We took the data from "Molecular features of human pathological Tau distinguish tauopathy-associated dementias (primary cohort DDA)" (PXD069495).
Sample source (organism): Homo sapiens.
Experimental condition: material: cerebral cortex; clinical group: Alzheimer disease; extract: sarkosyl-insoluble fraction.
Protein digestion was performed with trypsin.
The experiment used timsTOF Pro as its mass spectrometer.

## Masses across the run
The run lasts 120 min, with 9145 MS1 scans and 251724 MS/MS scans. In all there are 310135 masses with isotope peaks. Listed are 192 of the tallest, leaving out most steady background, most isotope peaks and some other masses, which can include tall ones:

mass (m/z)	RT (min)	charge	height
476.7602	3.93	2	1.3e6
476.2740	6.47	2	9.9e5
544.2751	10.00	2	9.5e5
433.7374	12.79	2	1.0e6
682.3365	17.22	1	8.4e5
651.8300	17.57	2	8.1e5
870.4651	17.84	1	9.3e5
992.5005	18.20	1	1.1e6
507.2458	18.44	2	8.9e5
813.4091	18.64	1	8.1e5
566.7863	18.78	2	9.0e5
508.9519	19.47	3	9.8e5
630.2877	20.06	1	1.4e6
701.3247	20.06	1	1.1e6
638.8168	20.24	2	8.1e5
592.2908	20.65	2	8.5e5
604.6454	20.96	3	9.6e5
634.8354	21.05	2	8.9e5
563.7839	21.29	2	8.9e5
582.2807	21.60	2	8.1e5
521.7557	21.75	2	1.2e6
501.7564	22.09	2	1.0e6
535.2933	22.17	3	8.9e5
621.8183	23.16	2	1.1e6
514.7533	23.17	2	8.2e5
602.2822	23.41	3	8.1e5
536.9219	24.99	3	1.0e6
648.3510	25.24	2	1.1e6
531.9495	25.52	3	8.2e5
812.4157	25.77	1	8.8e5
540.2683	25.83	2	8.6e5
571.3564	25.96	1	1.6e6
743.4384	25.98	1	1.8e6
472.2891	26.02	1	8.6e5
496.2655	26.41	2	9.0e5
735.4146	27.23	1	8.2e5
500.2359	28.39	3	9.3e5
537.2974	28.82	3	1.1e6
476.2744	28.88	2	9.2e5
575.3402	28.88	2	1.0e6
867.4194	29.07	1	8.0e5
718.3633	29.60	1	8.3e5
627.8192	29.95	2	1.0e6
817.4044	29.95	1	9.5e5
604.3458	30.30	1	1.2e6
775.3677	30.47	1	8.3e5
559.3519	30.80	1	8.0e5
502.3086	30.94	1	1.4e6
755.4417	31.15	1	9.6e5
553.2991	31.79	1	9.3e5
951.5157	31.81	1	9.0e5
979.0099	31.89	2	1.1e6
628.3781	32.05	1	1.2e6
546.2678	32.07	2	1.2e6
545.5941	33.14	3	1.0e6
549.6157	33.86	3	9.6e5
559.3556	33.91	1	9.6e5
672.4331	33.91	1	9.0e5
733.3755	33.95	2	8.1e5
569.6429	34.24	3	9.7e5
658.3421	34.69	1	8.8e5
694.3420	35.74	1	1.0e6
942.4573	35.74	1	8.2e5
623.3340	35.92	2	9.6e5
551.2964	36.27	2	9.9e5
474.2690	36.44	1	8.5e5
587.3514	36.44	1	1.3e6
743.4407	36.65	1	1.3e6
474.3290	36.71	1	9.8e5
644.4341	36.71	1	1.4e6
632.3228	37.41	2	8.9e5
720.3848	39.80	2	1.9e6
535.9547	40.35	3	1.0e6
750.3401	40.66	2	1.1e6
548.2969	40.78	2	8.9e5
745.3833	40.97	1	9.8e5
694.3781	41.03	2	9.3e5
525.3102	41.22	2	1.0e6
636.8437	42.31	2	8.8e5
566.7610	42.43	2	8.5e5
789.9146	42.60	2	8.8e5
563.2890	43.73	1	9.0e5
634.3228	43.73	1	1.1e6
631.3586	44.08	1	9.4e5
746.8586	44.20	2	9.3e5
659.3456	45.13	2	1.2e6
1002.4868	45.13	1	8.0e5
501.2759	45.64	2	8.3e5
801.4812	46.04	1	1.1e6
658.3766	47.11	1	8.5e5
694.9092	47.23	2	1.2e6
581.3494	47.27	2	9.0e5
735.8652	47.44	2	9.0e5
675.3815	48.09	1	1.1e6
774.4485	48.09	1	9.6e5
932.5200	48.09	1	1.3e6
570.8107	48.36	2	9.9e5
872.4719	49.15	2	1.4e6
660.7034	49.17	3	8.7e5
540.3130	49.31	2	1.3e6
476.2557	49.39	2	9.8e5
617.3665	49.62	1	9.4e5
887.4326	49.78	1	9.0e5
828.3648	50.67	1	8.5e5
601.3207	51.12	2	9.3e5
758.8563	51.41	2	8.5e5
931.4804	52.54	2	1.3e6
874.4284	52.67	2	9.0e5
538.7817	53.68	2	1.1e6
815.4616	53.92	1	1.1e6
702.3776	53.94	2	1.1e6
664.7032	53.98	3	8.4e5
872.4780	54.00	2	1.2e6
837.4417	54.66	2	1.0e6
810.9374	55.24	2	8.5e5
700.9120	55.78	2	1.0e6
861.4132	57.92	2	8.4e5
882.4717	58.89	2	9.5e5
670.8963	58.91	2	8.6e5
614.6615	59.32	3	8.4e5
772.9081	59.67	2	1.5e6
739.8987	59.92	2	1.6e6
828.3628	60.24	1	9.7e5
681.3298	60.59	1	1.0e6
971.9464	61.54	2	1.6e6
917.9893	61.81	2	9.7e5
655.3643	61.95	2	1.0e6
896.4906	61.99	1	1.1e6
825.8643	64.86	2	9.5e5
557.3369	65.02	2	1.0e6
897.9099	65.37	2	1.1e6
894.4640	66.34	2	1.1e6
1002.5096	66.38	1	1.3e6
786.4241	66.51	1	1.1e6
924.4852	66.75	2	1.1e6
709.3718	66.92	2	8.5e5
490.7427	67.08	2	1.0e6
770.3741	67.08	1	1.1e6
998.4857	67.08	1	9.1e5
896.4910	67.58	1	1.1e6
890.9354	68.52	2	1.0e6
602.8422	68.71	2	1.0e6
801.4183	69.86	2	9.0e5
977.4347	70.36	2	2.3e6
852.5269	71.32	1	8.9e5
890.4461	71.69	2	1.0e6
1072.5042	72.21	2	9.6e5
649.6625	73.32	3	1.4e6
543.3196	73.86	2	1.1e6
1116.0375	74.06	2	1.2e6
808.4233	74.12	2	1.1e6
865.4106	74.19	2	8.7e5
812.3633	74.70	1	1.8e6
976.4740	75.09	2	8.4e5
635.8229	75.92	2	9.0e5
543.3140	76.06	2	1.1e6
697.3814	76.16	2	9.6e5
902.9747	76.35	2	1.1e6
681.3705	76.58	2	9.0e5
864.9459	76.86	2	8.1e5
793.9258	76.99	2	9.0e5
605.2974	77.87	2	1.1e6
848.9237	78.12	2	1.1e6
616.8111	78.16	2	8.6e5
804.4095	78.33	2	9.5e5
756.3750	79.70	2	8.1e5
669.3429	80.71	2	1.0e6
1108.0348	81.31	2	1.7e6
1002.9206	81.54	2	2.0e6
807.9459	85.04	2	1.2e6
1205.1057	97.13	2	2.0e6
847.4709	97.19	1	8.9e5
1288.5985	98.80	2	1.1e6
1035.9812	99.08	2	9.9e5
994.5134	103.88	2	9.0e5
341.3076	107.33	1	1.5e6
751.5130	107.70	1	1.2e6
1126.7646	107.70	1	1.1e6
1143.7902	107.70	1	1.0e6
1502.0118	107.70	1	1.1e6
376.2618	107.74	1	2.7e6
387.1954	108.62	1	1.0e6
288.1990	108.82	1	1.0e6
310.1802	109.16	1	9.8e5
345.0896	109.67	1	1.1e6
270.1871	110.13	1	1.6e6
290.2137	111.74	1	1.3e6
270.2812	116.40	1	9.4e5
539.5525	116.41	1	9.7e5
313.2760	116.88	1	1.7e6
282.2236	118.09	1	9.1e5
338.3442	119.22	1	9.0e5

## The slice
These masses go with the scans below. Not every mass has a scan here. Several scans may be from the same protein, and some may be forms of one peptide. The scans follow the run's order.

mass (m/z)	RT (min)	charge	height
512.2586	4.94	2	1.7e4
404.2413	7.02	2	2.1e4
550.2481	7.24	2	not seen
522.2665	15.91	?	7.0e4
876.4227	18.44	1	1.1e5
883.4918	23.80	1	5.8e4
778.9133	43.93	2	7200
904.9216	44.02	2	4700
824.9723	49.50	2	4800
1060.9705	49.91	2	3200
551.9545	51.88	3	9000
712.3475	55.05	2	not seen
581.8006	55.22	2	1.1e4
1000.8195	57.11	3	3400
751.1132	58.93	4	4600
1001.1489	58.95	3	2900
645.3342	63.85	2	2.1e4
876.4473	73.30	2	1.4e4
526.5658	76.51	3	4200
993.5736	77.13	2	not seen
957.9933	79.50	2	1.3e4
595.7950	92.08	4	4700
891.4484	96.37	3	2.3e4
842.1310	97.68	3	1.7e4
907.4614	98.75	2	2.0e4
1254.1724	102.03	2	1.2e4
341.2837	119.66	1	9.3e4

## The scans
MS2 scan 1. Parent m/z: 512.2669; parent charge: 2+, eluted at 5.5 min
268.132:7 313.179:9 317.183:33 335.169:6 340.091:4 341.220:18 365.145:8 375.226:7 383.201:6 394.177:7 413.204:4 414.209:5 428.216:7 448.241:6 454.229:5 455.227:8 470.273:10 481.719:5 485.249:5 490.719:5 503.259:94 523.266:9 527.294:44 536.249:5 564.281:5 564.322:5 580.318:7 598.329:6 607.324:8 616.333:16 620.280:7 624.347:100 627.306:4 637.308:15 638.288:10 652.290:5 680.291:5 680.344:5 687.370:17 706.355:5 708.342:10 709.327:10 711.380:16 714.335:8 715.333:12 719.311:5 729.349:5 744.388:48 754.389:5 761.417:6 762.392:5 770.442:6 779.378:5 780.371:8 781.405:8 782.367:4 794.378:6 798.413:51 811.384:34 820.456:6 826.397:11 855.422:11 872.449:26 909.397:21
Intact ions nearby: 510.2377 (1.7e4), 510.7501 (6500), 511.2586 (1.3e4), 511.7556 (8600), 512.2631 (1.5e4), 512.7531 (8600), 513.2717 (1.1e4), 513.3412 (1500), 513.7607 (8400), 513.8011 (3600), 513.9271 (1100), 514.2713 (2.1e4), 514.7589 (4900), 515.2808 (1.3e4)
Ions assigned: y4 at 470.273, y5 +G at 527.294, y6 +P at 624.347, y7 +S at 711.380, y8 +S at 798.413, y9++ +P at 448.241, y6-NH3 at 607.324, b6-H2O at 536.249, precursor-H2O++ at 503.259
Best candidate: QPSSPGPTPR (99%)
From: Alpha-1-syntrophin (SNTA1, Q13424)

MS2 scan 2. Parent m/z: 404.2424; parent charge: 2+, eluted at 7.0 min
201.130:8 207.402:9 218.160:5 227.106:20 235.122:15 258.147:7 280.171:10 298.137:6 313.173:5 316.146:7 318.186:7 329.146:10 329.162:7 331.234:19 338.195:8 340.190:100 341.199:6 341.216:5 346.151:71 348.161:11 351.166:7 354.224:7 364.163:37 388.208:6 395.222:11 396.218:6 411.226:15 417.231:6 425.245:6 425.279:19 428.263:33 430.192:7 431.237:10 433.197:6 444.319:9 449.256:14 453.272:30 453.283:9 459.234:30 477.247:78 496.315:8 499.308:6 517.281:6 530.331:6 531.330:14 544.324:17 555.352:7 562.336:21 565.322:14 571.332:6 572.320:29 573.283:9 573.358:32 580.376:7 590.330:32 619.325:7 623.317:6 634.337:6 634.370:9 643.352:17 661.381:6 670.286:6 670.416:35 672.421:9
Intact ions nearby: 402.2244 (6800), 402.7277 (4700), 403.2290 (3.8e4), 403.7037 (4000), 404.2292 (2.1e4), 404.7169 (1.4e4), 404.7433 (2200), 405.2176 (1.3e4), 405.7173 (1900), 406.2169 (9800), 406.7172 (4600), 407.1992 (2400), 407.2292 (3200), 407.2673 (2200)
Ions assigned: y3 +LAK at 331.234, y4 +L at 444.319, y5 +E at 573.358, y6 +P at 670.416, b2 +HP at 235.122, b3 +E at 364.163, b4 +L at 477.247, b5 +L at 590.330, y5-H2O at 555.352, b3-H2O at 346.151, b4-H2O at 459.234, b5-H2O at 572.320, b6-H2O at 643.352, a5 at 562.336, int(PEL) at 340.190, int(PELL) at 453.272
Best candidate: HPELLAK (98%)
From: Core histone macro-H2A.1 (MACROH2A1, O75367) (or a close relative)

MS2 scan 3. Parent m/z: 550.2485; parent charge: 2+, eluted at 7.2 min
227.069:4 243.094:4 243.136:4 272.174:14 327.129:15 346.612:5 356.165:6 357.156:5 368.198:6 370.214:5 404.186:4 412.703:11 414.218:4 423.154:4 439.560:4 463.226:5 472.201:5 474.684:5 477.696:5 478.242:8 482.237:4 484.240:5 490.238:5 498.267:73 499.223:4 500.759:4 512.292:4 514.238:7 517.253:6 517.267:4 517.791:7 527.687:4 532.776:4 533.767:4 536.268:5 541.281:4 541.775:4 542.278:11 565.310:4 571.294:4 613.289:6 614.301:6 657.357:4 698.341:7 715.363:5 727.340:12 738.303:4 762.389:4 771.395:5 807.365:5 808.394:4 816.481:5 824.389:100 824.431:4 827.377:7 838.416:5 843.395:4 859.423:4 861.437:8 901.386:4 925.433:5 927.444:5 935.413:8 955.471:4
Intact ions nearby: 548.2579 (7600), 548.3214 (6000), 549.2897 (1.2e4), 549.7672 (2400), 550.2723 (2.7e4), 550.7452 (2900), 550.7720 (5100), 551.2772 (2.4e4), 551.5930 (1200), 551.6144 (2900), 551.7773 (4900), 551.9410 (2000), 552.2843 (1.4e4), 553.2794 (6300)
Ions assigned: y2 +PR at 272.174, y4 +PE at 498.267, y5 +D at 613.289, y6 +N at 727.340, y7 +P at 824.389, y7++ at 412.703, y8 +T at 925.433, y8++ at 463.226, y7-NH3 at 807.365, y7-NH3++ at 404.186, int(PND) at 327.129
Best candidate: C(pam)TPNDPEPR (99%)
From: Alpha-1-syntrophin (SNTA1, Q13424)

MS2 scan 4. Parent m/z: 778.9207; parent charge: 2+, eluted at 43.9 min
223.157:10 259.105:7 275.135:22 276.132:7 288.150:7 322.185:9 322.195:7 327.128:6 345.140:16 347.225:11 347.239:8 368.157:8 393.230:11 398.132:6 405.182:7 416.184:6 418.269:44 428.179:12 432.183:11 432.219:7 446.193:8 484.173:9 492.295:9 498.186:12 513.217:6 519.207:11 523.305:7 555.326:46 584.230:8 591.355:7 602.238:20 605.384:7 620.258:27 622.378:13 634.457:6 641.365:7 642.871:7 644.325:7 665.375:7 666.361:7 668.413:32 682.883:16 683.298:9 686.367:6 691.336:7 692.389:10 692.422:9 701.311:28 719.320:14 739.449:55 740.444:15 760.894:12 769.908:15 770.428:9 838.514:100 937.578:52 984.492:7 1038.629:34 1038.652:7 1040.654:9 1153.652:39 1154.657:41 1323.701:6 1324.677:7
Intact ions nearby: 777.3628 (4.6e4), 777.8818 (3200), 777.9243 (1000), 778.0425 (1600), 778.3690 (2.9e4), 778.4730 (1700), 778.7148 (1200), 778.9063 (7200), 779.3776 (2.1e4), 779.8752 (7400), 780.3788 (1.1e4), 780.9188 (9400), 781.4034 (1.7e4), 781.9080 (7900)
Ions assigned: -
Best candidate: unidentified

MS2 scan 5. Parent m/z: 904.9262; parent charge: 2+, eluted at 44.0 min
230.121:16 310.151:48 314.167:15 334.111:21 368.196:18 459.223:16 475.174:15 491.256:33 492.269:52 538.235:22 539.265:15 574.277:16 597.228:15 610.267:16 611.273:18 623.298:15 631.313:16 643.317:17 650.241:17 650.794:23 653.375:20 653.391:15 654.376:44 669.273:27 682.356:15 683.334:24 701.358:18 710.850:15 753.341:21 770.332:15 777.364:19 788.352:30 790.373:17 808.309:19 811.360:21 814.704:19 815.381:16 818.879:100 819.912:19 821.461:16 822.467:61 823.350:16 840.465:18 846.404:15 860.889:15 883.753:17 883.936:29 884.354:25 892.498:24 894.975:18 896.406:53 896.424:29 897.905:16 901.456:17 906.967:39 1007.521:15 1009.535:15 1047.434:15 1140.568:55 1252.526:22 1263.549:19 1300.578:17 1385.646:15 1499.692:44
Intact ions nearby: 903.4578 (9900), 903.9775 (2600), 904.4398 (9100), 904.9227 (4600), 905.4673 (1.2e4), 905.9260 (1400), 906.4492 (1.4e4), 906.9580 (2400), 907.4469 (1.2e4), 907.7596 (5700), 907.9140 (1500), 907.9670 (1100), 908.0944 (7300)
Ions assigned: y4 at 491.256, y10 at 1140.568, y12 +NM at 1385.646, y13 +N at 1499.692, y14++ +H at 818.879, b3 +TAH at 310.151, b5 +NN at 538.235, b6 +M at 669.273, b7 +T at 770.332, b8 +N at 884.354, b9 +Y at 1047.434, b11++ +AT at 610.267, b14++ +VWA at 788.352, b12-H2O at 1300.578, b12-H2O++ at 650.794, b15-NH3++ at 823.350, precursor-NH3++ at 896.406
Best candidate: TAHNNMTNYATVWASK (99%)
From: ATP-dependent RNA helicase A (DHX9, Q08211)

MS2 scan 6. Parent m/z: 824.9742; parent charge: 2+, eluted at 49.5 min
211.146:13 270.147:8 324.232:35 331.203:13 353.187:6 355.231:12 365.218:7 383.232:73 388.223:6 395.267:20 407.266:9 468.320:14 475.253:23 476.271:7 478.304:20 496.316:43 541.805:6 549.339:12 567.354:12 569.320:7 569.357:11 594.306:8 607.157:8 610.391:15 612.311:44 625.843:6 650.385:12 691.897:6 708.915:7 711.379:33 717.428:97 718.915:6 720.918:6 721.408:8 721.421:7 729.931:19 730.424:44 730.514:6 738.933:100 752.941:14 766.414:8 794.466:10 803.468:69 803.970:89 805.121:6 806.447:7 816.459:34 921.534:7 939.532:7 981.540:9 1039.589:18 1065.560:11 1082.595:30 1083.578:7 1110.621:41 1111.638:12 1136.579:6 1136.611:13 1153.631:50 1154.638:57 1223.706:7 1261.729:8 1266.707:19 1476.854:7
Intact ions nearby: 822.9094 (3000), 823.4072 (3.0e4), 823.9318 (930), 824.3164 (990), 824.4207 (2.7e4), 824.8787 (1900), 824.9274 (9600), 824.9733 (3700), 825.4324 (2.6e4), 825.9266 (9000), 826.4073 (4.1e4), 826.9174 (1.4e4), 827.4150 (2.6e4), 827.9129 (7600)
Ions assigned: y3 +PSK at 331.203, y4 +G at 388.223, y5 +S at 475.253, y6 +H at 612.311, y7 +V at 711.379, y9 +R(cit)L at 981.540, y10 +T at 1082.595, y10++ at 541.805, y11 +A at 1153.631, y12 +I at 1266.707, y14 +PL at 1476.854, y14++ at 738.933, b3 +TAP at 270.147, b4 +L at 383.232, b5 +I at 496.316, b6 +A at 567.354, b12 at 1261.729, y6-H2O at 594.306, y8-H2O at 806.447, y10-NH3 at 1065.560, y11-NH3 at 1136.611, y14-H2O++ at 729.931, y14-NH3++ at 730.424, b4-H2O at 365.218, b5-H2O at 478.304, b6-H2O at 549.339, b7-H2O at 650.385, b9-NH3 at 921.534, a5 at 468.320, precursor-NH3++ at 816.459, int(PL) at 211.146, int(PLI) at 324.232, int(APLI) at 395.267, y11 iso1 at 1154.638
Best candidate: TAPLIATR(cit)LVHSGPSK (90%)
From: Alpha-1-syntrophin (SNTA1, Q13424)

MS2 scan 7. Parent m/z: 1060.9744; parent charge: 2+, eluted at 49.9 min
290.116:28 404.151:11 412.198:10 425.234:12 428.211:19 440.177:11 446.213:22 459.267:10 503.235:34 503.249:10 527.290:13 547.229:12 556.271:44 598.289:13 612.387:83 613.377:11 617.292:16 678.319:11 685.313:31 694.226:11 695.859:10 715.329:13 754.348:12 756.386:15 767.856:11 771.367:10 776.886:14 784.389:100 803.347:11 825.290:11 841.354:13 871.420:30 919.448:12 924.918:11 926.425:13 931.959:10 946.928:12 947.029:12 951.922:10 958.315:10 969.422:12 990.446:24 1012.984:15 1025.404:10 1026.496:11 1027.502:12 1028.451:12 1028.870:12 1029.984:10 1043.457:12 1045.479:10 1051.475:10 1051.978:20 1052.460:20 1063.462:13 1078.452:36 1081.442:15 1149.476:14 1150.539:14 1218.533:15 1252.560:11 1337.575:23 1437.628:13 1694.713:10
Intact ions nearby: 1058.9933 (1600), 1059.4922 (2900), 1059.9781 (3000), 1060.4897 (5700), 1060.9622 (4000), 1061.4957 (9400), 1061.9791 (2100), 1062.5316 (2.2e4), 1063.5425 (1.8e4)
Ions assigned: y2 +PC(pam) at 290.116, y3 +R at 446.213, y4 +G at 503.235, y5 +N at 617.292, y6 +W at 803.347, y8 +C(pam)T at 1078.452, y9 +A at 1149.476, y11 +ST at 1337.575, b5 at 428.211, b6 +Q at 556.271, b7 +E at 685.313, b8 +V at 784.389, b9 +S at 871.420, a8 at 756.386, precursor-H2O++ at 1051.978, precursor-NH3++ at 1052.460
Best candidate: AAEGVQEVSTAC(pam)TWNGRPC(pam) (99%)
From: Alpha-1-syntrophin (SNTA1, Q13424)

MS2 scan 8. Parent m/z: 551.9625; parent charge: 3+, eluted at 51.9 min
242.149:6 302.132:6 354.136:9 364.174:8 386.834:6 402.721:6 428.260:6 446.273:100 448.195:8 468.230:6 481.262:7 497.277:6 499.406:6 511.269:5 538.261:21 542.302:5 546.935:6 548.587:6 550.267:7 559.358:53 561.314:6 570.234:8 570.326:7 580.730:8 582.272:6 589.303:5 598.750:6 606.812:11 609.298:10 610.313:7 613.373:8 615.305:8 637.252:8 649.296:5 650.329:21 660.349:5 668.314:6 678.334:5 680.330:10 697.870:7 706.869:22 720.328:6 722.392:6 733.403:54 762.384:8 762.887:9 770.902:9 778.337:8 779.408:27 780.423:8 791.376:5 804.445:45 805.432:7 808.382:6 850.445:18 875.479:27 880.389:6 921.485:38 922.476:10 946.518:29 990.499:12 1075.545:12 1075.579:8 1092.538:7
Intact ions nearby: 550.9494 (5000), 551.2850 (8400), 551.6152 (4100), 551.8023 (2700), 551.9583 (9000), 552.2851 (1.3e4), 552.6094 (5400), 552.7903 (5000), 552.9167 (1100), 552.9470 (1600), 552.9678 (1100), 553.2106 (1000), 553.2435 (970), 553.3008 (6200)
Ions assigned: y4 at 446.273, y5 +I at 559.358, y6 +C(pam) at 733.403, y7 +A at 804.445, y7++ at 402.721, y8 +A at 875.479, y9 +A at 946.518, y10 +E at 1075.545, y11++ +H at 606.812, y12++ +S at 650.329, y13++ +I at 706.869, y14++ +Q at 770.902, b2 +LQ at 242.149, b7 at 779.408, b8 +A at 850.445, b9 +A at 921.485, y4-H2O at 428.260, y13-H2O++ at 697.870, b5-H2O at 561.314, b7-NH3 at 762.384
Best candidate: LQISHEAAAC(pam)ITGLR (99%)
From: ATP-dependent RNA helicase A (DHX9, Q08211)

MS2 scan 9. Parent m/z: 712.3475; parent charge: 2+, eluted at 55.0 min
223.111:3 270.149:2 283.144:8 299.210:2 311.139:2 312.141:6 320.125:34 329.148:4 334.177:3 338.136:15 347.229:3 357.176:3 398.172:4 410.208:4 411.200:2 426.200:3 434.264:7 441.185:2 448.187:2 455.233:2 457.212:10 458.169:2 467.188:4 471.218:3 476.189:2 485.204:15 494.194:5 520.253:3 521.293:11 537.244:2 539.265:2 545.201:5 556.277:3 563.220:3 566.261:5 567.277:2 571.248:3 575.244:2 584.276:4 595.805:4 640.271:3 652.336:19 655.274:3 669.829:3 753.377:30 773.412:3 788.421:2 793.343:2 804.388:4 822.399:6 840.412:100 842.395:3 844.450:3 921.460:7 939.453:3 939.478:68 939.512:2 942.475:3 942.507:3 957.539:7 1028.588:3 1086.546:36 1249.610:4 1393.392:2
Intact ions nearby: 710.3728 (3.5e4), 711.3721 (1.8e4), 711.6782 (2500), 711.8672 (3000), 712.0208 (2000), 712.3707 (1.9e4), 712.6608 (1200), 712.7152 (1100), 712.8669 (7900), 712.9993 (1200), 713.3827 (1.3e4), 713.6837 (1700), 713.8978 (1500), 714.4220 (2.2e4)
Ions assigned: y3 +SIK at 347.229, y4 +S at 434.264, y5 +S at 521.293, y6 +M at 652.336, y7 +T at 753.377, y8 +S at 840.412, y9 +V at 939.478, y10 +F at 1086.546, y11 +Y at 1249.610, b3 +SSY at 338.136, b4 +F at 485.204, b5 +V at 584.276, y8-H2O at 822.399, y9-H2O at 921.460, b3-H2O at 320.125, b4-H2O at 467.188, b5-H2O at 566.261, a5 at 556.277, int(YF-CO) at 283.144, int(YF) at 311.139, int(FVS) at 334.177, int(SYF) at 398.172, int(YFV) at 410.208
Best candidate: SSYFVSTMSSSIK (99%)
From: Core histone macro-H2A.1 (MACROH2A1, O75367)

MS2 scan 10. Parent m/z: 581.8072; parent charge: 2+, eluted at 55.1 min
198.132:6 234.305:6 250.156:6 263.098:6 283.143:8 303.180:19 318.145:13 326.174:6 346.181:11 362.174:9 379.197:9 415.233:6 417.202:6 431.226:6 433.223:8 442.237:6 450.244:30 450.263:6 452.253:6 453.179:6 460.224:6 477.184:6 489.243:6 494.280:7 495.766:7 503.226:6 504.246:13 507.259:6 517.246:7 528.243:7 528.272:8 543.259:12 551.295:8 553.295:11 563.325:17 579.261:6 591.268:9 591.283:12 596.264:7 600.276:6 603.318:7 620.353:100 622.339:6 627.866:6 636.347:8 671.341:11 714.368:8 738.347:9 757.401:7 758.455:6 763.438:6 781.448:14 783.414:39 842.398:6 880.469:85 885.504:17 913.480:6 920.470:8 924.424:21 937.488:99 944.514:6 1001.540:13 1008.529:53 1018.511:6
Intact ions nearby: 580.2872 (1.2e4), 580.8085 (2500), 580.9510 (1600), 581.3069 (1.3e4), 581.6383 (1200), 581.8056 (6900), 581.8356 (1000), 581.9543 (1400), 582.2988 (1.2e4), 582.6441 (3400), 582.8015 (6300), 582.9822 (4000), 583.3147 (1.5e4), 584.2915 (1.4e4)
Ions assigned: y3 +AGR at 303.180, y4 +F at 450.244, y5 +I at 563.325, y6 +G at 620.353, y7 +Y at 783.414, y8 +P at 880.469, y9 +G at 937.488, y10 +A at 1008.529, y11++ +P at 553.295, b4 at 283.143, b6 +PY at 543.259, b7 +G at 600.276, y4-NH3 at 433.223, y6-NH3 at 603.318, y9-NH3 at 920.470, int(GPY) at 318.145
Best candidate: GPAGPYGIFAGR (99%)
From: Membrane-associated progesterone receptor component 2 (PGRMC2, O15173)

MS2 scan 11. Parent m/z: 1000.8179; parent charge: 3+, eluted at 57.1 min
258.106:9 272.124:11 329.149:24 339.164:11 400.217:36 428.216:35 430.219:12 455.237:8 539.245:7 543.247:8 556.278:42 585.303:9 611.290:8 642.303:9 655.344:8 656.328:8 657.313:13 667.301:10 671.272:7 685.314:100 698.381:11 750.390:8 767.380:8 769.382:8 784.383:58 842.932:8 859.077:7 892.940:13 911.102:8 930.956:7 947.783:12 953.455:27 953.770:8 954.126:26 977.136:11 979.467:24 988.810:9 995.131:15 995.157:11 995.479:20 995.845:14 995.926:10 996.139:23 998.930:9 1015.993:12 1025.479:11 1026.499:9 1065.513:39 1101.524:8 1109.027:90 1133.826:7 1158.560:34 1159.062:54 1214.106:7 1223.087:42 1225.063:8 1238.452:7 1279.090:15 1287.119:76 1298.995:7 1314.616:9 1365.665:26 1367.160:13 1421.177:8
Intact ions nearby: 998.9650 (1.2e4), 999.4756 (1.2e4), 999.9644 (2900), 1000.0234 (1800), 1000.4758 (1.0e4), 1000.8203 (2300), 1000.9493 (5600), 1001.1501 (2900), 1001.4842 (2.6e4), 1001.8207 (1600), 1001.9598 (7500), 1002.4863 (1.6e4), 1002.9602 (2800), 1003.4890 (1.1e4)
Relative to scan 7, the neutral mass is about 879.50 Da heavier. Recurring here: scan 7's b5, b6, b7 and b8.
Ions assigned: y6 at 698.381, y10++ at 585.303, y16++ at 979.467, y18++ +TA at 1065.513, y19++ +S at 1109.027, y20++ +V at 1158.560, y21++ +E at 1223.087, y22++ +Q at 1287.119, y25+++ +EGV at 953.455, y26+++ +A at 977.136, b3 +AAE at 272.124, b4 +G at 329.149, b5 +V at 428.216, b6 +Q at 556.278, b7 +E at 685.314, b8 +V at 784.383, y25-NH3++ at 1421.177, b6-NH3 at 539.245, b7-H2O at 667.301, b11-H2O at 1025.479, a5 at 400.217, precursor-NH3+++ at 995.131, y20++ iso1 at 1159.062
Best candidate: AAEGVQEVSTAC(pam)TWNGRPC(pam)SLSVHIDK (90%)
From: Alpha-1-syntrophin (SNTA1, Q13424)

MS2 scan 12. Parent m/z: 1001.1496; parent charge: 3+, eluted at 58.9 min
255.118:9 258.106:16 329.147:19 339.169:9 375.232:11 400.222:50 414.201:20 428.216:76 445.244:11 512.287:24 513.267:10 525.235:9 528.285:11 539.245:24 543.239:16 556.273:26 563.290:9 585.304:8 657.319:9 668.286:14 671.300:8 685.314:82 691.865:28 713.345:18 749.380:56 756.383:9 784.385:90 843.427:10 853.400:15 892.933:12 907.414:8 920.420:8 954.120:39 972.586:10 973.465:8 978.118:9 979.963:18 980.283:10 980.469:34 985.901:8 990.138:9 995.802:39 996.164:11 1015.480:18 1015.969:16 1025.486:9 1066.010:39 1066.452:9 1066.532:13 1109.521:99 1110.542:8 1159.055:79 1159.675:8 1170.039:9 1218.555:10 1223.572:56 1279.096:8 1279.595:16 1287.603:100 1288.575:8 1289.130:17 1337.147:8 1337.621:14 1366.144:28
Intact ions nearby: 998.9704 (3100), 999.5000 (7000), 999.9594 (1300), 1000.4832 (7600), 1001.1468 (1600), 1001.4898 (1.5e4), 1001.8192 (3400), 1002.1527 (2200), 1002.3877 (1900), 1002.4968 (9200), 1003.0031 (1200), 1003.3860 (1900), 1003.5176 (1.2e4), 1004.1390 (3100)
Against scan 11, the neutral mass is about 1.00 Da heavier. Shared peaks include that scan's b4, b5, b6, b7, b8 and y10++. Moved by the same mass, divided by the ion's charge: that scan's y16++ to 979.963, y18++ to 1066.010, y19++ to 1109.521, y20++ to 1159.055, y21++ to 1223.572.
Ions assigned: y4 at 512.287, y10++ at 585.304, y12++ +GR at 691.865, y13++ +N(deam) at 749.380, y15++ +TW at 892.933, y16++ +C(pam) at 979.963, y17++ +A at 1015.480, y18++ +T at 1066.010, y19++ +S at 1109.521, y20++ +V at 1159.055, y21++ +E at 1223.572, y22++ +Q at 1287.603, y23++ +V at 1337.147, b4 at 329.147, b5 +V at 428.216, b6 +Q at 556.273, b7 +E at 685.314, b8 +V at 784.385, y22-NH3++ at 1279.096, b6-NH3 at 539.245, b7-NH3 at 668.286, b9-H2O at 853.400, b11-H2O at 1025.486, a5 at 400.222, a7 at 657.319, int(EGVQ) at 414.201, y16++ iso1 at 980.469, y22-NH3++ iso1 at 1279.595
Best candidate: AAEGVQEVSTAC(pam)TWN(deam)GRPC(pam)SLSVHIDK (98%)
From: Alpha-1-syntrophin (SNTA1, Q13424)

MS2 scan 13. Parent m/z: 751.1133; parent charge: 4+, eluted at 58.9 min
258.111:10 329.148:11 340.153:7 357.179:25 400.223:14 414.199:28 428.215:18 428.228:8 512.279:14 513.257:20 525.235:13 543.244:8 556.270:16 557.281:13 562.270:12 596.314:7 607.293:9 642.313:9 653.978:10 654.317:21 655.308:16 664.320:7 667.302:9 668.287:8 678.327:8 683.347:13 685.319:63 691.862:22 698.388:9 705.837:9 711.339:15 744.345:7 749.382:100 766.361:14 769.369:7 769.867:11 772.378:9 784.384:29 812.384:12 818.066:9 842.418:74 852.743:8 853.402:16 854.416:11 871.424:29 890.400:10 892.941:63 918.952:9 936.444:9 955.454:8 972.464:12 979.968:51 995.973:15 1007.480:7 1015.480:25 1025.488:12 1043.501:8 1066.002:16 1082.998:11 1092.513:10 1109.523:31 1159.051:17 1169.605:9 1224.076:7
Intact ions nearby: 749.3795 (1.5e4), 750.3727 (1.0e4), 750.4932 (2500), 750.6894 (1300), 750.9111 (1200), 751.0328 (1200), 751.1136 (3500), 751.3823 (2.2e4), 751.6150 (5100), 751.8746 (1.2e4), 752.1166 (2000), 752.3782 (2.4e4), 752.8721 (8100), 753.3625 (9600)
Same neutral mass as scan 12, at another charge and at about the same time. Recurring here: that scan's y12++, y13++, y15++, y16++, y17++, y18++, y19++ and y20++.
Ions assigned: y4 at 512.279, y6 +SV at 698.388, y10 at 1169.605, y12++ +GR at 691.862, y13++ +N(deam) at 749.382, y14++ +W at 842.418, y15++ +T at 892.941, y16++ +C(pam) at 979.968, y17++ +A at 1015.480, y18++ +T at 1066.002, y19++ +S at 1109.523, y20++ +V at 1159.051, b4 at 329.148, b5 +V at 428.215, b6 +Q at 556.270, b7 +E at 685.319, b8 +V at 784.384, b9 +S at 871.424, b10 +T at 972.464, b11 +A at 1043.501, y12-NH3++ at 683.347, b7-H2O at 667.302, b7-NH3 at 668.287, b8-H2O at 766.361, b9-H2O at 853.402, b10-NH3 at 955.454, b11-H2O at 1025.488, int(QE) at 258.111, int(VQE) at 357.179, int(EGVQ) at 414.199
Best candidate: AAEGVQEVSTAC(pam)TWN(deam)GRPC(pam)SLSVHIDK (99%)
From: Alpha-1-syntrophin (SNTA1, Q13424)

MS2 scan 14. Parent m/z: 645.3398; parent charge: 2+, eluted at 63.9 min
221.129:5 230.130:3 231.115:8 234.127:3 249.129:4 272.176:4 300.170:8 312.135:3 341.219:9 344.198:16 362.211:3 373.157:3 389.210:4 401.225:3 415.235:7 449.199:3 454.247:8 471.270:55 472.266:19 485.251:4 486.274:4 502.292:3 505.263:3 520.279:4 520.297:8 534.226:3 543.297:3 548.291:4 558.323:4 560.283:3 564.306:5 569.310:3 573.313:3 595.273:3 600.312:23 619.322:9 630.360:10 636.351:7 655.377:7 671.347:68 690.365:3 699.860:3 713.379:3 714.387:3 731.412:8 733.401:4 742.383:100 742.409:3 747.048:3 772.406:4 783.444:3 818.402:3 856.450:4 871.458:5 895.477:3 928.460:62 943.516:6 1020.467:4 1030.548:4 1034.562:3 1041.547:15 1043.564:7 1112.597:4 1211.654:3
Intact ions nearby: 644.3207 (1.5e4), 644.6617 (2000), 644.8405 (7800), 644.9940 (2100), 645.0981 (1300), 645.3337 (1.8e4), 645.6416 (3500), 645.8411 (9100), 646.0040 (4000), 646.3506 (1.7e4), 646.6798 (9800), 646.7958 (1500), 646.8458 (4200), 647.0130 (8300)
Ions assigned: y5 at 471.270, y6 +E at 600.312, y7 +A at 671.347, y8 +A at 742.383, y9 +W at 928.460, y10 +L at 1041.547, b3 +FTL at 362.211, b4 +W at 548.291, b5 +A at 619.322, b6 +A at 690.365, y3-NH3 at 300.170, y5-NH3 at 454.247, b2-H2O at 231.115, b3-H2O at 344.198, a2 at 221.129, a4 at 520.297
Best candidate: FTLWAAEPGAAR (99%)
From: Alpha-1-syntrophin (SNTA1, Q13424)

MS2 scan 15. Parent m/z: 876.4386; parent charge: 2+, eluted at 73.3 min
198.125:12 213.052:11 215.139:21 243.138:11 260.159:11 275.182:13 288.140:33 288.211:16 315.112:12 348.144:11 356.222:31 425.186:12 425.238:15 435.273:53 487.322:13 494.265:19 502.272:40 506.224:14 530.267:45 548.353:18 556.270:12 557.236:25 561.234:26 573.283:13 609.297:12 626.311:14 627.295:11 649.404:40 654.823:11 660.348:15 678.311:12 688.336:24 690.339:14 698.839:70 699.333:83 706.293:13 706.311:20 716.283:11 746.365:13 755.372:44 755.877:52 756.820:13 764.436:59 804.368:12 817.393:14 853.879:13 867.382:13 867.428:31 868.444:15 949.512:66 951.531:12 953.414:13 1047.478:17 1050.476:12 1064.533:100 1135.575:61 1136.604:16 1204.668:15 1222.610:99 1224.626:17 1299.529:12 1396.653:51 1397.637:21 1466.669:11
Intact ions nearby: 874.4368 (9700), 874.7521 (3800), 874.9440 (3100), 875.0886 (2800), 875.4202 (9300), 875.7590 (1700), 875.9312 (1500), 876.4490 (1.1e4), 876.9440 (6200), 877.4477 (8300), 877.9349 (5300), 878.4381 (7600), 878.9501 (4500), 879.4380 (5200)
Ions assigned: y3 +FLR at 435.273, y4 +L at 548.353, y5 +T at 649.404, y6 +D at 764.436, y8 +GQ at 949.512, y9 +D at 1064.533, y10 +A at 1135.575, y11 +S at 1222.610, y12 +C(pam) at 1396.653, y12++ at 698.839, y13++ +I at 755.372, b2 +LE at 243.138, b3 +I at 356.222, b4 +C(pam) at 530.267, b6 +SA at 688.336, y13-H2O++ at 746.365, a2 at 215.139, a4 at 502.272, precursor-H2O++ at 867.428, int(IC(pam)) at 288.140, y13++ iso1 at 755.877
Best candidate: LEIC(pam)SADGQDTLFLR (99%)
From: Alpha-1-syntrophin (SNTA1, Q13424)

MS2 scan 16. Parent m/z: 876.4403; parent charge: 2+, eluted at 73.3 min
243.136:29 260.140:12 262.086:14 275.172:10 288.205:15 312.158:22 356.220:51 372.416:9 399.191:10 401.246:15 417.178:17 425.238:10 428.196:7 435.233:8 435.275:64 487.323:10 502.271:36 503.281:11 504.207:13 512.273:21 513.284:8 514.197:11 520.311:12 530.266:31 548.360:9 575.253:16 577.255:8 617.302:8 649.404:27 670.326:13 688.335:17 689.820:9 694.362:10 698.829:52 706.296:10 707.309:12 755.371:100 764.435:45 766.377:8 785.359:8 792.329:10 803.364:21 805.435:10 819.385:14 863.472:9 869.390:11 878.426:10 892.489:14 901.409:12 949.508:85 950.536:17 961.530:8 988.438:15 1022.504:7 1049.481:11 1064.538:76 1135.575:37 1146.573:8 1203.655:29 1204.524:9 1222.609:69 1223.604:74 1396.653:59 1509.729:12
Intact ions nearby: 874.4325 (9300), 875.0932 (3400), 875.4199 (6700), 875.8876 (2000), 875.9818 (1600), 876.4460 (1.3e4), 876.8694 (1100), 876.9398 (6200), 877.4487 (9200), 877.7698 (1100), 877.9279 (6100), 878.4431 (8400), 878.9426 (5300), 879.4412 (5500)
The same precursor as scan 15 and at about the same time. The peaks in common include that scan's y6, y8, y9, y10, y11, y12, y12++ and y13++.
Ions assigned: y2 +LR at 288.205, y3 +F at 435.275, y4 +L at 548.360, y5 +T at 649.404, y6 +D at 764.435, y7 +Q at 892.489, y8 +G at 949.508, y9 +D at 1064.538, y10 +A at 1135.575, y11 +S at 1222.609, y12 +C(pam) at 1396.653, y12++ at 698.829, y13 +I at 1509.729, y13++ at 755.371, b2 +LE at 243.136, b3 +I at 356.220, b4 +C(pam) at 530.266, b5 +S at 617.302, b6 +A at 688.335, b7 +D at 803.364, b9 +GQ at 988.438, b11 +DT at 1204.524, y12-H2O++ at 689.820, b6-H2O at 670.326, b7-H2O at 785.359, a4 at 502.271, int(C(pam)S) at 262.086, int(EIC(pam)) at 417.178, y11 iso1 at 1223.604
Best candidate: LEIC(pam)SADGQDTLFLR (99%)
From: Alpha-1-syntrophin (SNTA1, Q13424)

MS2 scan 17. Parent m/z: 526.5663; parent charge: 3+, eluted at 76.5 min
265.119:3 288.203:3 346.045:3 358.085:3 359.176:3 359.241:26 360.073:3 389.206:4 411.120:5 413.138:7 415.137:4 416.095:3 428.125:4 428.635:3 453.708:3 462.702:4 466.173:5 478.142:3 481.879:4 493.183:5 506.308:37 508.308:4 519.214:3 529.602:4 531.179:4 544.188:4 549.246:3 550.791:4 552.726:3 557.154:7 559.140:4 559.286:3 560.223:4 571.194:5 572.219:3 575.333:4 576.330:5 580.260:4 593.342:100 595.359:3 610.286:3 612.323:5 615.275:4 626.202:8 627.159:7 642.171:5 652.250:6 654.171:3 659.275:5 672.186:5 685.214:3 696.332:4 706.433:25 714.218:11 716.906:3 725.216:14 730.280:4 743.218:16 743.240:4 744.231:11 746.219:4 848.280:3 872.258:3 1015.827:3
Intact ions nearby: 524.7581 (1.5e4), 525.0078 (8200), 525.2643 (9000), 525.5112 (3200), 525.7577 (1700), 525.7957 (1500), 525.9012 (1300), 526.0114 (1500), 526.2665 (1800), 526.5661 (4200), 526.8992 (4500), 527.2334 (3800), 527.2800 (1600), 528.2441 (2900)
Ions assigned: y2 +LR at 288.203, y3 +A at 359.241, y4 +F at 506.308, y5 +S at 593.342, y6 +L at 706.433, b6 at 672.186, b7 +A at 743.218, b8 +E at 872.258, y5-H2O at 575.333, y11-NH3++ at 659.275, b6-H2O at 654.171, b7-H2O at 725.216
Best candidate: GSVPYDAELSFALR plus an iron(III) ion in place of three protons (+52.911 Da), site not determined (90%)
From: Alpha-1-syntrophin (SNTA1, Q13424)

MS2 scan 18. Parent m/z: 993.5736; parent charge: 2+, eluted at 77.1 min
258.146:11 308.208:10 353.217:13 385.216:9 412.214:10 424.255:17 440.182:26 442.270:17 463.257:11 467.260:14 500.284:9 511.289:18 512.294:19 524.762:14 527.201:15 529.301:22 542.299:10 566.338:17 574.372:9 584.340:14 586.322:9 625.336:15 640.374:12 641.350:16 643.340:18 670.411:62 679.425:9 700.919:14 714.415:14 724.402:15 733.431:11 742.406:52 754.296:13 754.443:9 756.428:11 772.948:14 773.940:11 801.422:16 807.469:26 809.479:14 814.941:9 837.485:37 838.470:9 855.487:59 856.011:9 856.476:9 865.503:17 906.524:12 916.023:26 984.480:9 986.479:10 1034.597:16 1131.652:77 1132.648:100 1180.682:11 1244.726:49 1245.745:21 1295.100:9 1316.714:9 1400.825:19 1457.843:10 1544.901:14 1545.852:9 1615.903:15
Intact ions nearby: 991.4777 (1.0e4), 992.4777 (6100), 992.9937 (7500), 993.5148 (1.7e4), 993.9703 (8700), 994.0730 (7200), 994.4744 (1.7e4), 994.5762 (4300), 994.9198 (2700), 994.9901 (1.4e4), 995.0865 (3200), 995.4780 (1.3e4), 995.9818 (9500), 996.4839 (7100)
Ions assigned: y6 at 670.411, y7 +H at 807.469, y9 +NI at 1034.597, y10 +P at 1131.652, y10++ at 566.338, y11 +L at 1244.726, y13 +GV at 1400.825, y13++ at 700.919, y14 +G at 1457.843, y15 +S at 1544.901, y15++ at 772.948, y16 +A at 1615.903, b3 +GVT at 258.146, b5 +IA at 442.270, b6 +S at 529.301, b7 +G at 586.322, b8 +G at 643.340, b9 +V at 742.406, b10 +L at 855.487, b14 at 1316.714, y17-H2O++ at 856.011, y17-NH3++ at 856.476, y18-H2O++ at 906.524, b4-H2O at 353.217, b5-H2O at 424.255, b6-H2O at 511.289, b8-H2O at 625.336, b9-H2O at 724.402, b10-H2O at 837.485, a9 at 714.415, y10 iso1 at 1132.648
Best candidate: GVTIASGGVLPNIHPELLAK (99%)
From: Core histone macro-H2A.1 (MACROH2A1, O75367)

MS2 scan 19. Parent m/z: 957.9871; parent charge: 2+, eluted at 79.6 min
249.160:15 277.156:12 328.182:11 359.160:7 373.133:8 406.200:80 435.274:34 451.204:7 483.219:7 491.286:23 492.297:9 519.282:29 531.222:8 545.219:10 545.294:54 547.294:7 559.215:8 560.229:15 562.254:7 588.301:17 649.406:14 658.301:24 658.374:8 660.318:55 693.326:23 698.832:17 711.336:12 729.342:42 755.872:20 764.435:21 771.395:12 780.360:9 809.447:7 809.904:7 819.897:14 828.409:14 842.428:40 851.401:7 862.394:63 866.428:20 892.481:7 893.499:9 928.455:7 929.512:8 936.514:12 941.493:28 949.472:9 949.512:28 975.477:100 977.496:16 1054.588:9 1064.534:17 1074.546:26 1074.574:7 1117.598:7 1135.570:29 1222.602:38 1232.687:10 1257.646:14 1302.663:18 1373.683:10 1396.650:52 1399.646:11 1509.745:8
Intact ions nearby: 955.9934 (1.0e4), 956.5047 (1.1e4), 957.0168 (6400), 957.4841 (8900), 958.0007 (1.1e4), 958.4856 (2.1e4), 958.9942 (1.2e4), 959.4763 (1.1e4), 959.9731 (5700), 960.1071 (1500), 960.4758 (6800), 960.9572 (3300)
Compared with scan 16, this peptide measures about 163.09 Da heavier. Recurring here: scan 16's y7, y8, y9, y10, y11, y12, y12++ and y13.
Ions assigned: y3 +FLR at 435.274, y5 +TL at 649.406, y6 +D at 764.435, y7 +Q at 892.481, y8 +G at 949.512, y9 +D at 1064.534, y10 +A at 1135.570, y11 +S at 1222.602, y12 +C(pam) at 1396.650, y12++ at 698.832, y13 +I at 1509.745, y14++ +E at 819.897, b2 +YL at 277.156, b3 +E at 406.200, b4 +I at 519.282, b5 +C(pam) at 693.326, b6 +S at 780.360, b7 +A at 851.401, a2 at 249.160, a4 at 491.286, precursor-NH3++ at 949.472
Best candidate: YLEIC(pam)SADGQDTLFLR (90%)
From: Alpha-1-syntrophin (SNTA1, Q13424)

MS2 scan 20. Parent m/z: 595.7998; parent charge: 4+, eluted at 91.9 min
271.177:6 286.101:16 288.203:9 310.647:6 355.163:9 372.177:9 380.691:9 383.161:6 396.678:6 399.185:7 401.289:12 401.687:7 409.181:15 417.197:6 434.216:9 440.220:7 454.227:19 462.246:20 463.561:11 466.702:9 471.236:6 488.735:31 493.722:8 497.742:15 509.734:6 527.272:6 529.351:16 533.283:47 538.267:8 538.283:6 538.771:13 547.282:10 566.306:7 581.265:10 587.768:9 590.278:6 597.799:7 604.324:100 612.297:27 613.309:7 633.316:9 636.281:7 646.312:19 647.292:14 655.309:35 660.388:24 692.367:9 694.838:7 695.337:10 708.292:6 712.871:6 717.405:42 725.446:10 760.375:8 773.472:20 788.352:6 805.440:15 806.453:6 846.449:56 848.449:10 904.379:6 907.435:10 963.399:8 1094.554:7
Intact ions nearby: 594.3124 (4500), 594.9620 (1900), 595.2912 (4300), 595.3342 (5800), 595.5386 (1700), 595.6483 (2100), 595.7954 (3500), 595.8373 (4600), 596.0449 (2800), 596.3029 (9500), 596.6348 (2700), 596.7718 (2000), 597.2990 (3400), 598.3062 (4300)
Ions assigned: y3 +WTR at 462.246, y4 +A at 533.283, y5 +A at 604.324, y6 +L at 717.405, y7 +E at 846.449, b4 at 409.181, b6 +TH at 647.292, b7 +L at 760.375, b7++ at 380.691, b8 +F at 907.435, b8++ at 454.227, b9++ +S at 497.742, b10++ +V at 547.282, b12++ +ES at 655.309, y9-H2O++ at 527.272, b9-H2O++ at 488.735, b10-H2O++ at 538.267, b12-H2O++ at 646.312, b13-H2O++ at 694.838, int(PQE) at 355.163, b13-H2O++ iso1 at 695.337
Best candidate: HGVDTHLFSVESPQELAAWTR (99%)
From: Alpha-1-syntrophin (SNTA1, Q13424)

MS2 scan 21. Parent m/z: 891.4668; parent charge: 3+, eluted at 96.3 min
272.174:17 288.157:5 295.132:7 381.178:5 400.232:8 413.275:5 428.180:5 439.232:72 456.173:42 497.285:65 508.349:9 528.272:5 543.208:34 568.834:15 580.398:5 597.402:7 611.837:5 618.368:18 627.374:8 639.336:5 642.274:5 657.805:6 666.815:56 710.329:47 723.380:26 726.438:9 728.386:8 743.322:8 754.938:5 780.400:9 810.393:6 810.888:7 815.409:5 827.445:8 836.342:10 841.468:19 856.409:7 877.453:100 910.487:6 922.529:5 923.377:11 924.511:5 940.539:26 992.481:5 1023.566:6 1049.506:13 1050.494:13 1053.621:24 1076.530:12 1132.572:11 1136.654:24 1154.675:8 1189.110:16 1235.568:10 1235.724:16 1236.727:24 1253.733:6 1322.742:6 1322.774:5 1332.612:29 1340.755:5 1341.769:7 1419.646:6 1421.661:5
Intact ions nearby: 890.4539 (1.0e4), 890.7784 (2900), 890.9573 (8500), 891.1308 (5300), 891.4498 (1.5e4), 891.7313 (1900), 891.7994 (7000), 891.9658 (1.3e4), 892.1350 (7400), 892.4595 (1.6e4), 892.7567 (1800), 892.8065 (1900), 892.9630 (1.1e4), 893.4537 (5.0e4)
Ions assigned: y2 +PR at 272.174, y4 +GA at 400.232, y5 +P at 497.285, y7 +PE at 723.380, y8 +G at 780.400, y9 +P at 877.453, y9++ at 439.232, y10 +D at 992.481, y11 +G at 1049.506, y13 +AD at 1235.568, y14 +P at 1332.612, y14++ at 666.815, y15 +S at 1419.646, y15++ at 710.329, y17++ +TV at 810.393, b4 at 413.275, b6 +LA at 597.402, b7 +E at 726.438, b8 +D at 841.468, b9 +V at 940.539, b10 +L at 1053.621, b11 +T at 1154.675, b12 +V at 1253.733, b13 +S at 1340.755, y14-H2O++ at 657.805, b5-H2O at 508.349, b9-H2O at 922.529, b11-H2O at 1136.654, b12-H2O at 1235.724, b13-H2O at 1322.742, int(TVS) at 288.157, int(PGPE) at 381.178, int(PADGD) at 456.173, y17++ iso1 at 810.888, b13 iso1 at 1341.769
Best candidate: VLLSLAEDVLTVSPADGDPGPEPGAPR (99%)
From: Alpha-1-syntrophin (SNTA1, Q13424)

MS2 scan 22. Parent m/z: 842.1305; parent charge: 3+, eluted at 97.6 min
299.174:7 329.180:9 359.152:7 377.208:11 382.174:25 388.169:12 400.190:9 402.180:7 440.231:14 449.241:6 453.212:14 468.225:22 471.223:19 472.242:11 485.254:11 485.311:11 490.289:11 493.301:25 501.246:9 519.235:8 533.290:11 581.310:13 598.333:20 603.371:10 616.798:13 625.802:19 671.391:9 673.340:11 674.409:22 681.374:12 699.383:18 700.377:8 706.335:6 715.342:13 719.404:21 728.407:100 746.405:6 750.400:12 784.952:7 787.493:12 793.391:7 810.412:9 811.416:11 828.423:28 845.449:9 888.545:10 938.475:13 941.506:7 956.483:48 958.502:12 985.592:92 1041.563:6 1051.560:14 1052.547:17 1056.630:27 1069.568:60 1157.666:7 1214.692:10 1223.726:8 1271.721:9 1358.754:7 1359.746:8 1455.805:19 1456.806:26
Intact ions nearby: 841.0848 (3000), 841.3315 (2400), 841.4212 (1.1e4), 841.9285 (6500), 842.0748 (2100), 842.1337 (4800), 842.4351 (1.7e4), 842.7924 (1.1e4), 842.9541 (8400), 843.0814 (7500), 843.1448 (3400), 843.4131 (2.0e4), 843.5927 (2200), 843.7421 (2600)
Ions assigned: y4 at 490.289, y5 +L at 603.371, y6 +A at 674.409, y7 +L at 787.493, y8 +T at 888.545, y9 +P at 985.592, y9++ at 493.301, y10 +A at 1056.630, y12 +GT at 1214.692, y13 +G at 1271.721, y14 +S at 1358.754, y15 +P at 1455.805, y15++ at 728.407, y16++ +L at 784.952, b3 +QIG at 299.174, b4 +W at 485.254, b5 +L at 598.333, b6 +T at 699.383, b7 +E at 828.423, b8 +Q at 956.483, b9 +L at 1069.568, y15-H2O++ at 719.404, b4-NH3 at 468.225, b5-NH3 at 581.310, b6-H2O at 681.374, b7-H2O at 810.412, b8-H2O at 938.475, b9-H2O at 1051.560, b9-NH3 at 1052.547, a6 at 671.391, int(PSGGTA) at 471.223, int(LTEQ) at 472.242, y14 iso1 at 1359.746, y15 iso1 at 1456.806
Best candidate: QIGWLTEQLPSGGTAPTLALLTEK (99%)
From: Alpha-1-syntrophin (SNTA1, Q13424)

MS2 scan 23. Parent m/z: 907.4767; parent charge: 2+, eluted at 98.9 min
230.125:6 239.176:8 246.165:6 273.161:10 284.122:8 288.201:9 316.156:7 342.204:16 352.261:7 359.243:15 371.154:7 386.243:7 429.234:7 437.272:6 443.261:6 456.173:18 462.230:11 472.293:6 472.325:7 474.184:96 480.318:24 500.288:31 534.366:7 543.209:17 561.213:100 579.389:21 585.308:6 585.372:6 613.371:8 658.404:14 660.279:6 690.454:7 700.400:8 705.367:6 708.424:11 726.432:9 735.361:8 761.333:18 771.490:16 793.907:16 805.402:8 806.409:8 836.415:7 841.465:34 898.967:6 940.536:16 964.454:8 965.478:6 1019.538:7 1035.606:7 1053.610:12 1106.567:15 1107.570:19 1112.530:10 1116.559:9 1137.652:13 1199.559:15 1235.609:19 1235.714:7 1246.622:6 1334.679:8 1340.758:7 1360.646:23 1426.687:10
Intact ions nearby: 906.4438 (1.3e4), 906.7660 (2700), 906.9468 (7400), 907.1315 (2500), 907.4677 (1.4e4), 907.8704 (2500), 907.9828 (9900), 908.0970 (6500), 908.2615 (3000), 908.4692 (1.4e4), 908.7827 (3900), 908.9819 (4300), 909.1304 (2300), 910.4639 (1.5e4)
Against scan 21, this peptide measures about 858.44 Da lighter. Recurring here: that scan's b7, b8, b9, b10 and b13. Shifted by that mass: that scan's y14 to 474.184 (y5 here), y15 to 561.213 (y6 here).
Ions assigned: y5 at 474.184, y6 +S at 561.213, y7 +V at 660.279, y8 +T at 761.333, b7 at 726.432, b8 +D at 841.465, b9 +V at 940.536, b10 +L at 1053.610, b13 +TVS at 1340.758, y5-H2O at 456.173, y6-H2O at 543.209, y12-H2O at 1199.559, b6-H2O at 579.389, b7-H2O at 708.424, b10-H2O at 1035.606, b12-H2O at 1235.714, precursor-NH3++ at 898.967, int(PAD) at 284.122, int(SPAD) at 371.154, int(DVLT) at 429.234
Best candidate: VLLSLAEDVLTVSPADGD (90%)
From: Alpha-1-syntrophin (SNTA1, Q13424)

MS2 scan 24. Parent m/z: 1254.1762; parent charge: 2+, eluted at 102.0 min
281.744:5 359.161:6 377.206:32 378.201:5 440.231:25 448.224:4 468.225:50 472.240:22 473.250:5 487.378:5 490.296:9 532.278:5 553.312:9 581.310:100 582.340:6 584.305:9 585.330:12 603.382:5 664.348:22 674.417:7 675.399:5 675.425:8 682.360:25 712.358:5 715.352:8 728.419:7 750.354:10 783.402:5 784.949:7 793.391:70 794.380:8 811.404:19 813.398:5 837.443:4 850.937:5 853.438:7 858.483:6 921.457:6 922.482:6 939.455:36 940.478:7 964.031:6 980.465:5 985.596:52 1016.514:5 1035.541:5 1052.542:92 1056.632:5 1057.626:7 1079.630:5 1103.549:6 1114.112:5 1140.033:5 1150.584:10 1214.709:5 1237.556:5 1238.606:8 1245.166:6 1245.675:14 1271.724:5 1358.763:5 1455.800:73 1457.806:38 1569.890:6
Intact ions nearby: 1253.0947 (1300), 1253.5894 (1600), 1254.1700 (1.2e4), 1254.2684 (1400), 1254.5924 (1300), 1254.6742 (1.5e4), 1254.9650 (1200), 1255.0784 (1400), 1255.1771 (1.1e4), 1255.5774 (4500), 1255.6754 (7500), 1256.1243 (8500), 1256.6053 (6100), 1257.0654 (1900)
Relative to scan 22, this peptide measures about 17.03 Da lighter. Shared peaks include that scan's y9, y10, y12, y13, y14, y15, y15++ and y16++. Shifted by that mass: scan 22's b4 to 468.225, b5 to 581.310, b6 to 682.360, b7 to 811.404, b8 to 939.455.
Ions assigned: y3 +TEK at 377.206, y4 +L at 490.296, y5 +L at 603.382, y6 +A at 674.417, y9 +PTL at 985.596, y10 +A at 1056.632, y12 +GT at 1214.709, y13 +G at 1271.724, y14 +S at 1358.763, y15 +P at 1455.800, y15++ at 728.419, y16++ +L at 784.949, y19++ +TEQ at 964.031, b4 at 468.225, b5 +L at 581.310, b6 +T at 682.360, b7 +E at 811.404, b8 +Q at 939.455, b9 +L at 1052.542, b6-H2O at 664.348, b7-H2O at 793.391, b7-NH3 at 794.380, b8-H2O at 921.457, b9-NH3 at 1035.541, a4 at 440.231, precursor-H2O++ at 1245.166, precursor-NH3++ at 1245.675, int(TEQ) at 359.161, int(LTEQ) at 472.240
Best candidate: (pyro)-QIGWLTEQLPSGGTAPTLALLTEK (99%)
From: Alpha-1-syntrophin (SNTA1, Q13424)

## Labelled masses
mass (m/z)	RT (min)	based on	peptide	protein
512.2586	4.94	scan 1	QPSSPGPTPR	SNTA1
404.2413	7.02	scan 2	HPELLAK	MACROH2A1 (or a close relative)
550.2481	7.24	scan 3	C(pam)TPNDPEPR	SNTA1
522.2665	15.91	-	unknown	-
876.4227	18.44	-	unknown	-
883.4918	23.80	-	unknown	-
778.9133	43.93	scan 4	unknown	-
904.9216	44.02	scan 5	TAHNNMTNYATVWASK	DHX9
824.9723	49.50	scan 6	TAPLIATR(cit)LVHSGPSK	SNTA1
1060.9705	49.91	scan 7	AAEGVQEVSTAC(pam)TWNGRPC(pam)	SNTA1
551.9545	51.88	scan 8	LQISHEAAAC(pam)ITGLR	DHX9
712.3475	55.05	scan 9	SSYFVSTMSSSIK	MACROH2A1
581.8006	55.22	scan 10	GPAGPYGIFAGR	PGRMC2
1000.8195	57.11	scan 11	AAEGVQEVSTAC(pam)TWNGRPC(pam)SLSVHIDK	SNTA1
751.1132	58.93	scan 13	AAEGVQEVSTAC(pam)TWN(deam)GRPC(pam)SLSVHIDK	SNTA1
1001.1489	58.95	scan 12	AAEGVQEVSTAC(pam)TWN(deam)GRPC(pam)SLSVHIDK	SNTA1
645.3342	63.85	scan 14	FTLWAAEPGAAR	SNTA1
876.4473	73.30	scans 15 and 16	LEIC(pam)SADGQDTLFLR	SNTA1
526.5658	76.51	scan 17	GSVPYDAELSFALR, carrying an iron(III) ion in place of three protons (+52.911 Da) at an undetermined site	SNTA1
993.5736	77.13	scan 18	GVTIASGGVLPNIHPELLAK	MACROH2A1
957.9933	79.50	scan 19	YLEIC(pam)SADGQDTLFLR	SNTA1
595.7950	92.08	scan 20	HGVDTHLFSVESPQELAAWTR	SNTA1
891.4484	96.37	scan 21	VLLSLAEDVLTVSPADGDPGPEPGAPR	SNTA1
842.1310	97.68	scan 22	QIGWLTEQLPSGGTAPTLALLTEK	SNTA1
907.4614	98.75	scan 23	VLLSLAEDVLTVSPADGD	SNTA1
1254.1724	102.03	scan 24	(pyro)-QIGWLTEQLPSGGTAPTLALLTEK	SNTA1
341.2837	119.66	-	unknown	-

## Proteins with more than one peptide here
- Scans 1, 3, 6, 7, 11, 12, 13, 14, 15, 16, 17, 19, 20, 21, 22, 23 and 24: 13 peptides of Alpha-1-syntrophin (SNTA1, Q13424). These scans cover residues 31-57, 198-207, 226-250, 296-319, 340-369, 374-394, 403-429 and 431-442 of its 505 residues.
- Scans 2, 9 and 18: 3 peptides of Core histone macro-H2A.1 (MACROH2A1, O75367). These scans cover residues 97-116 and 332-344 of its 369 residues. 1 of the peptides could also come from a close relative.
- Scans 5 and 8: 2 peptides of ATP-dependent RNA helicase A (DHX9, Q08211). These scans cover residues 740-755 and 1090-1104 of its 1270 residues.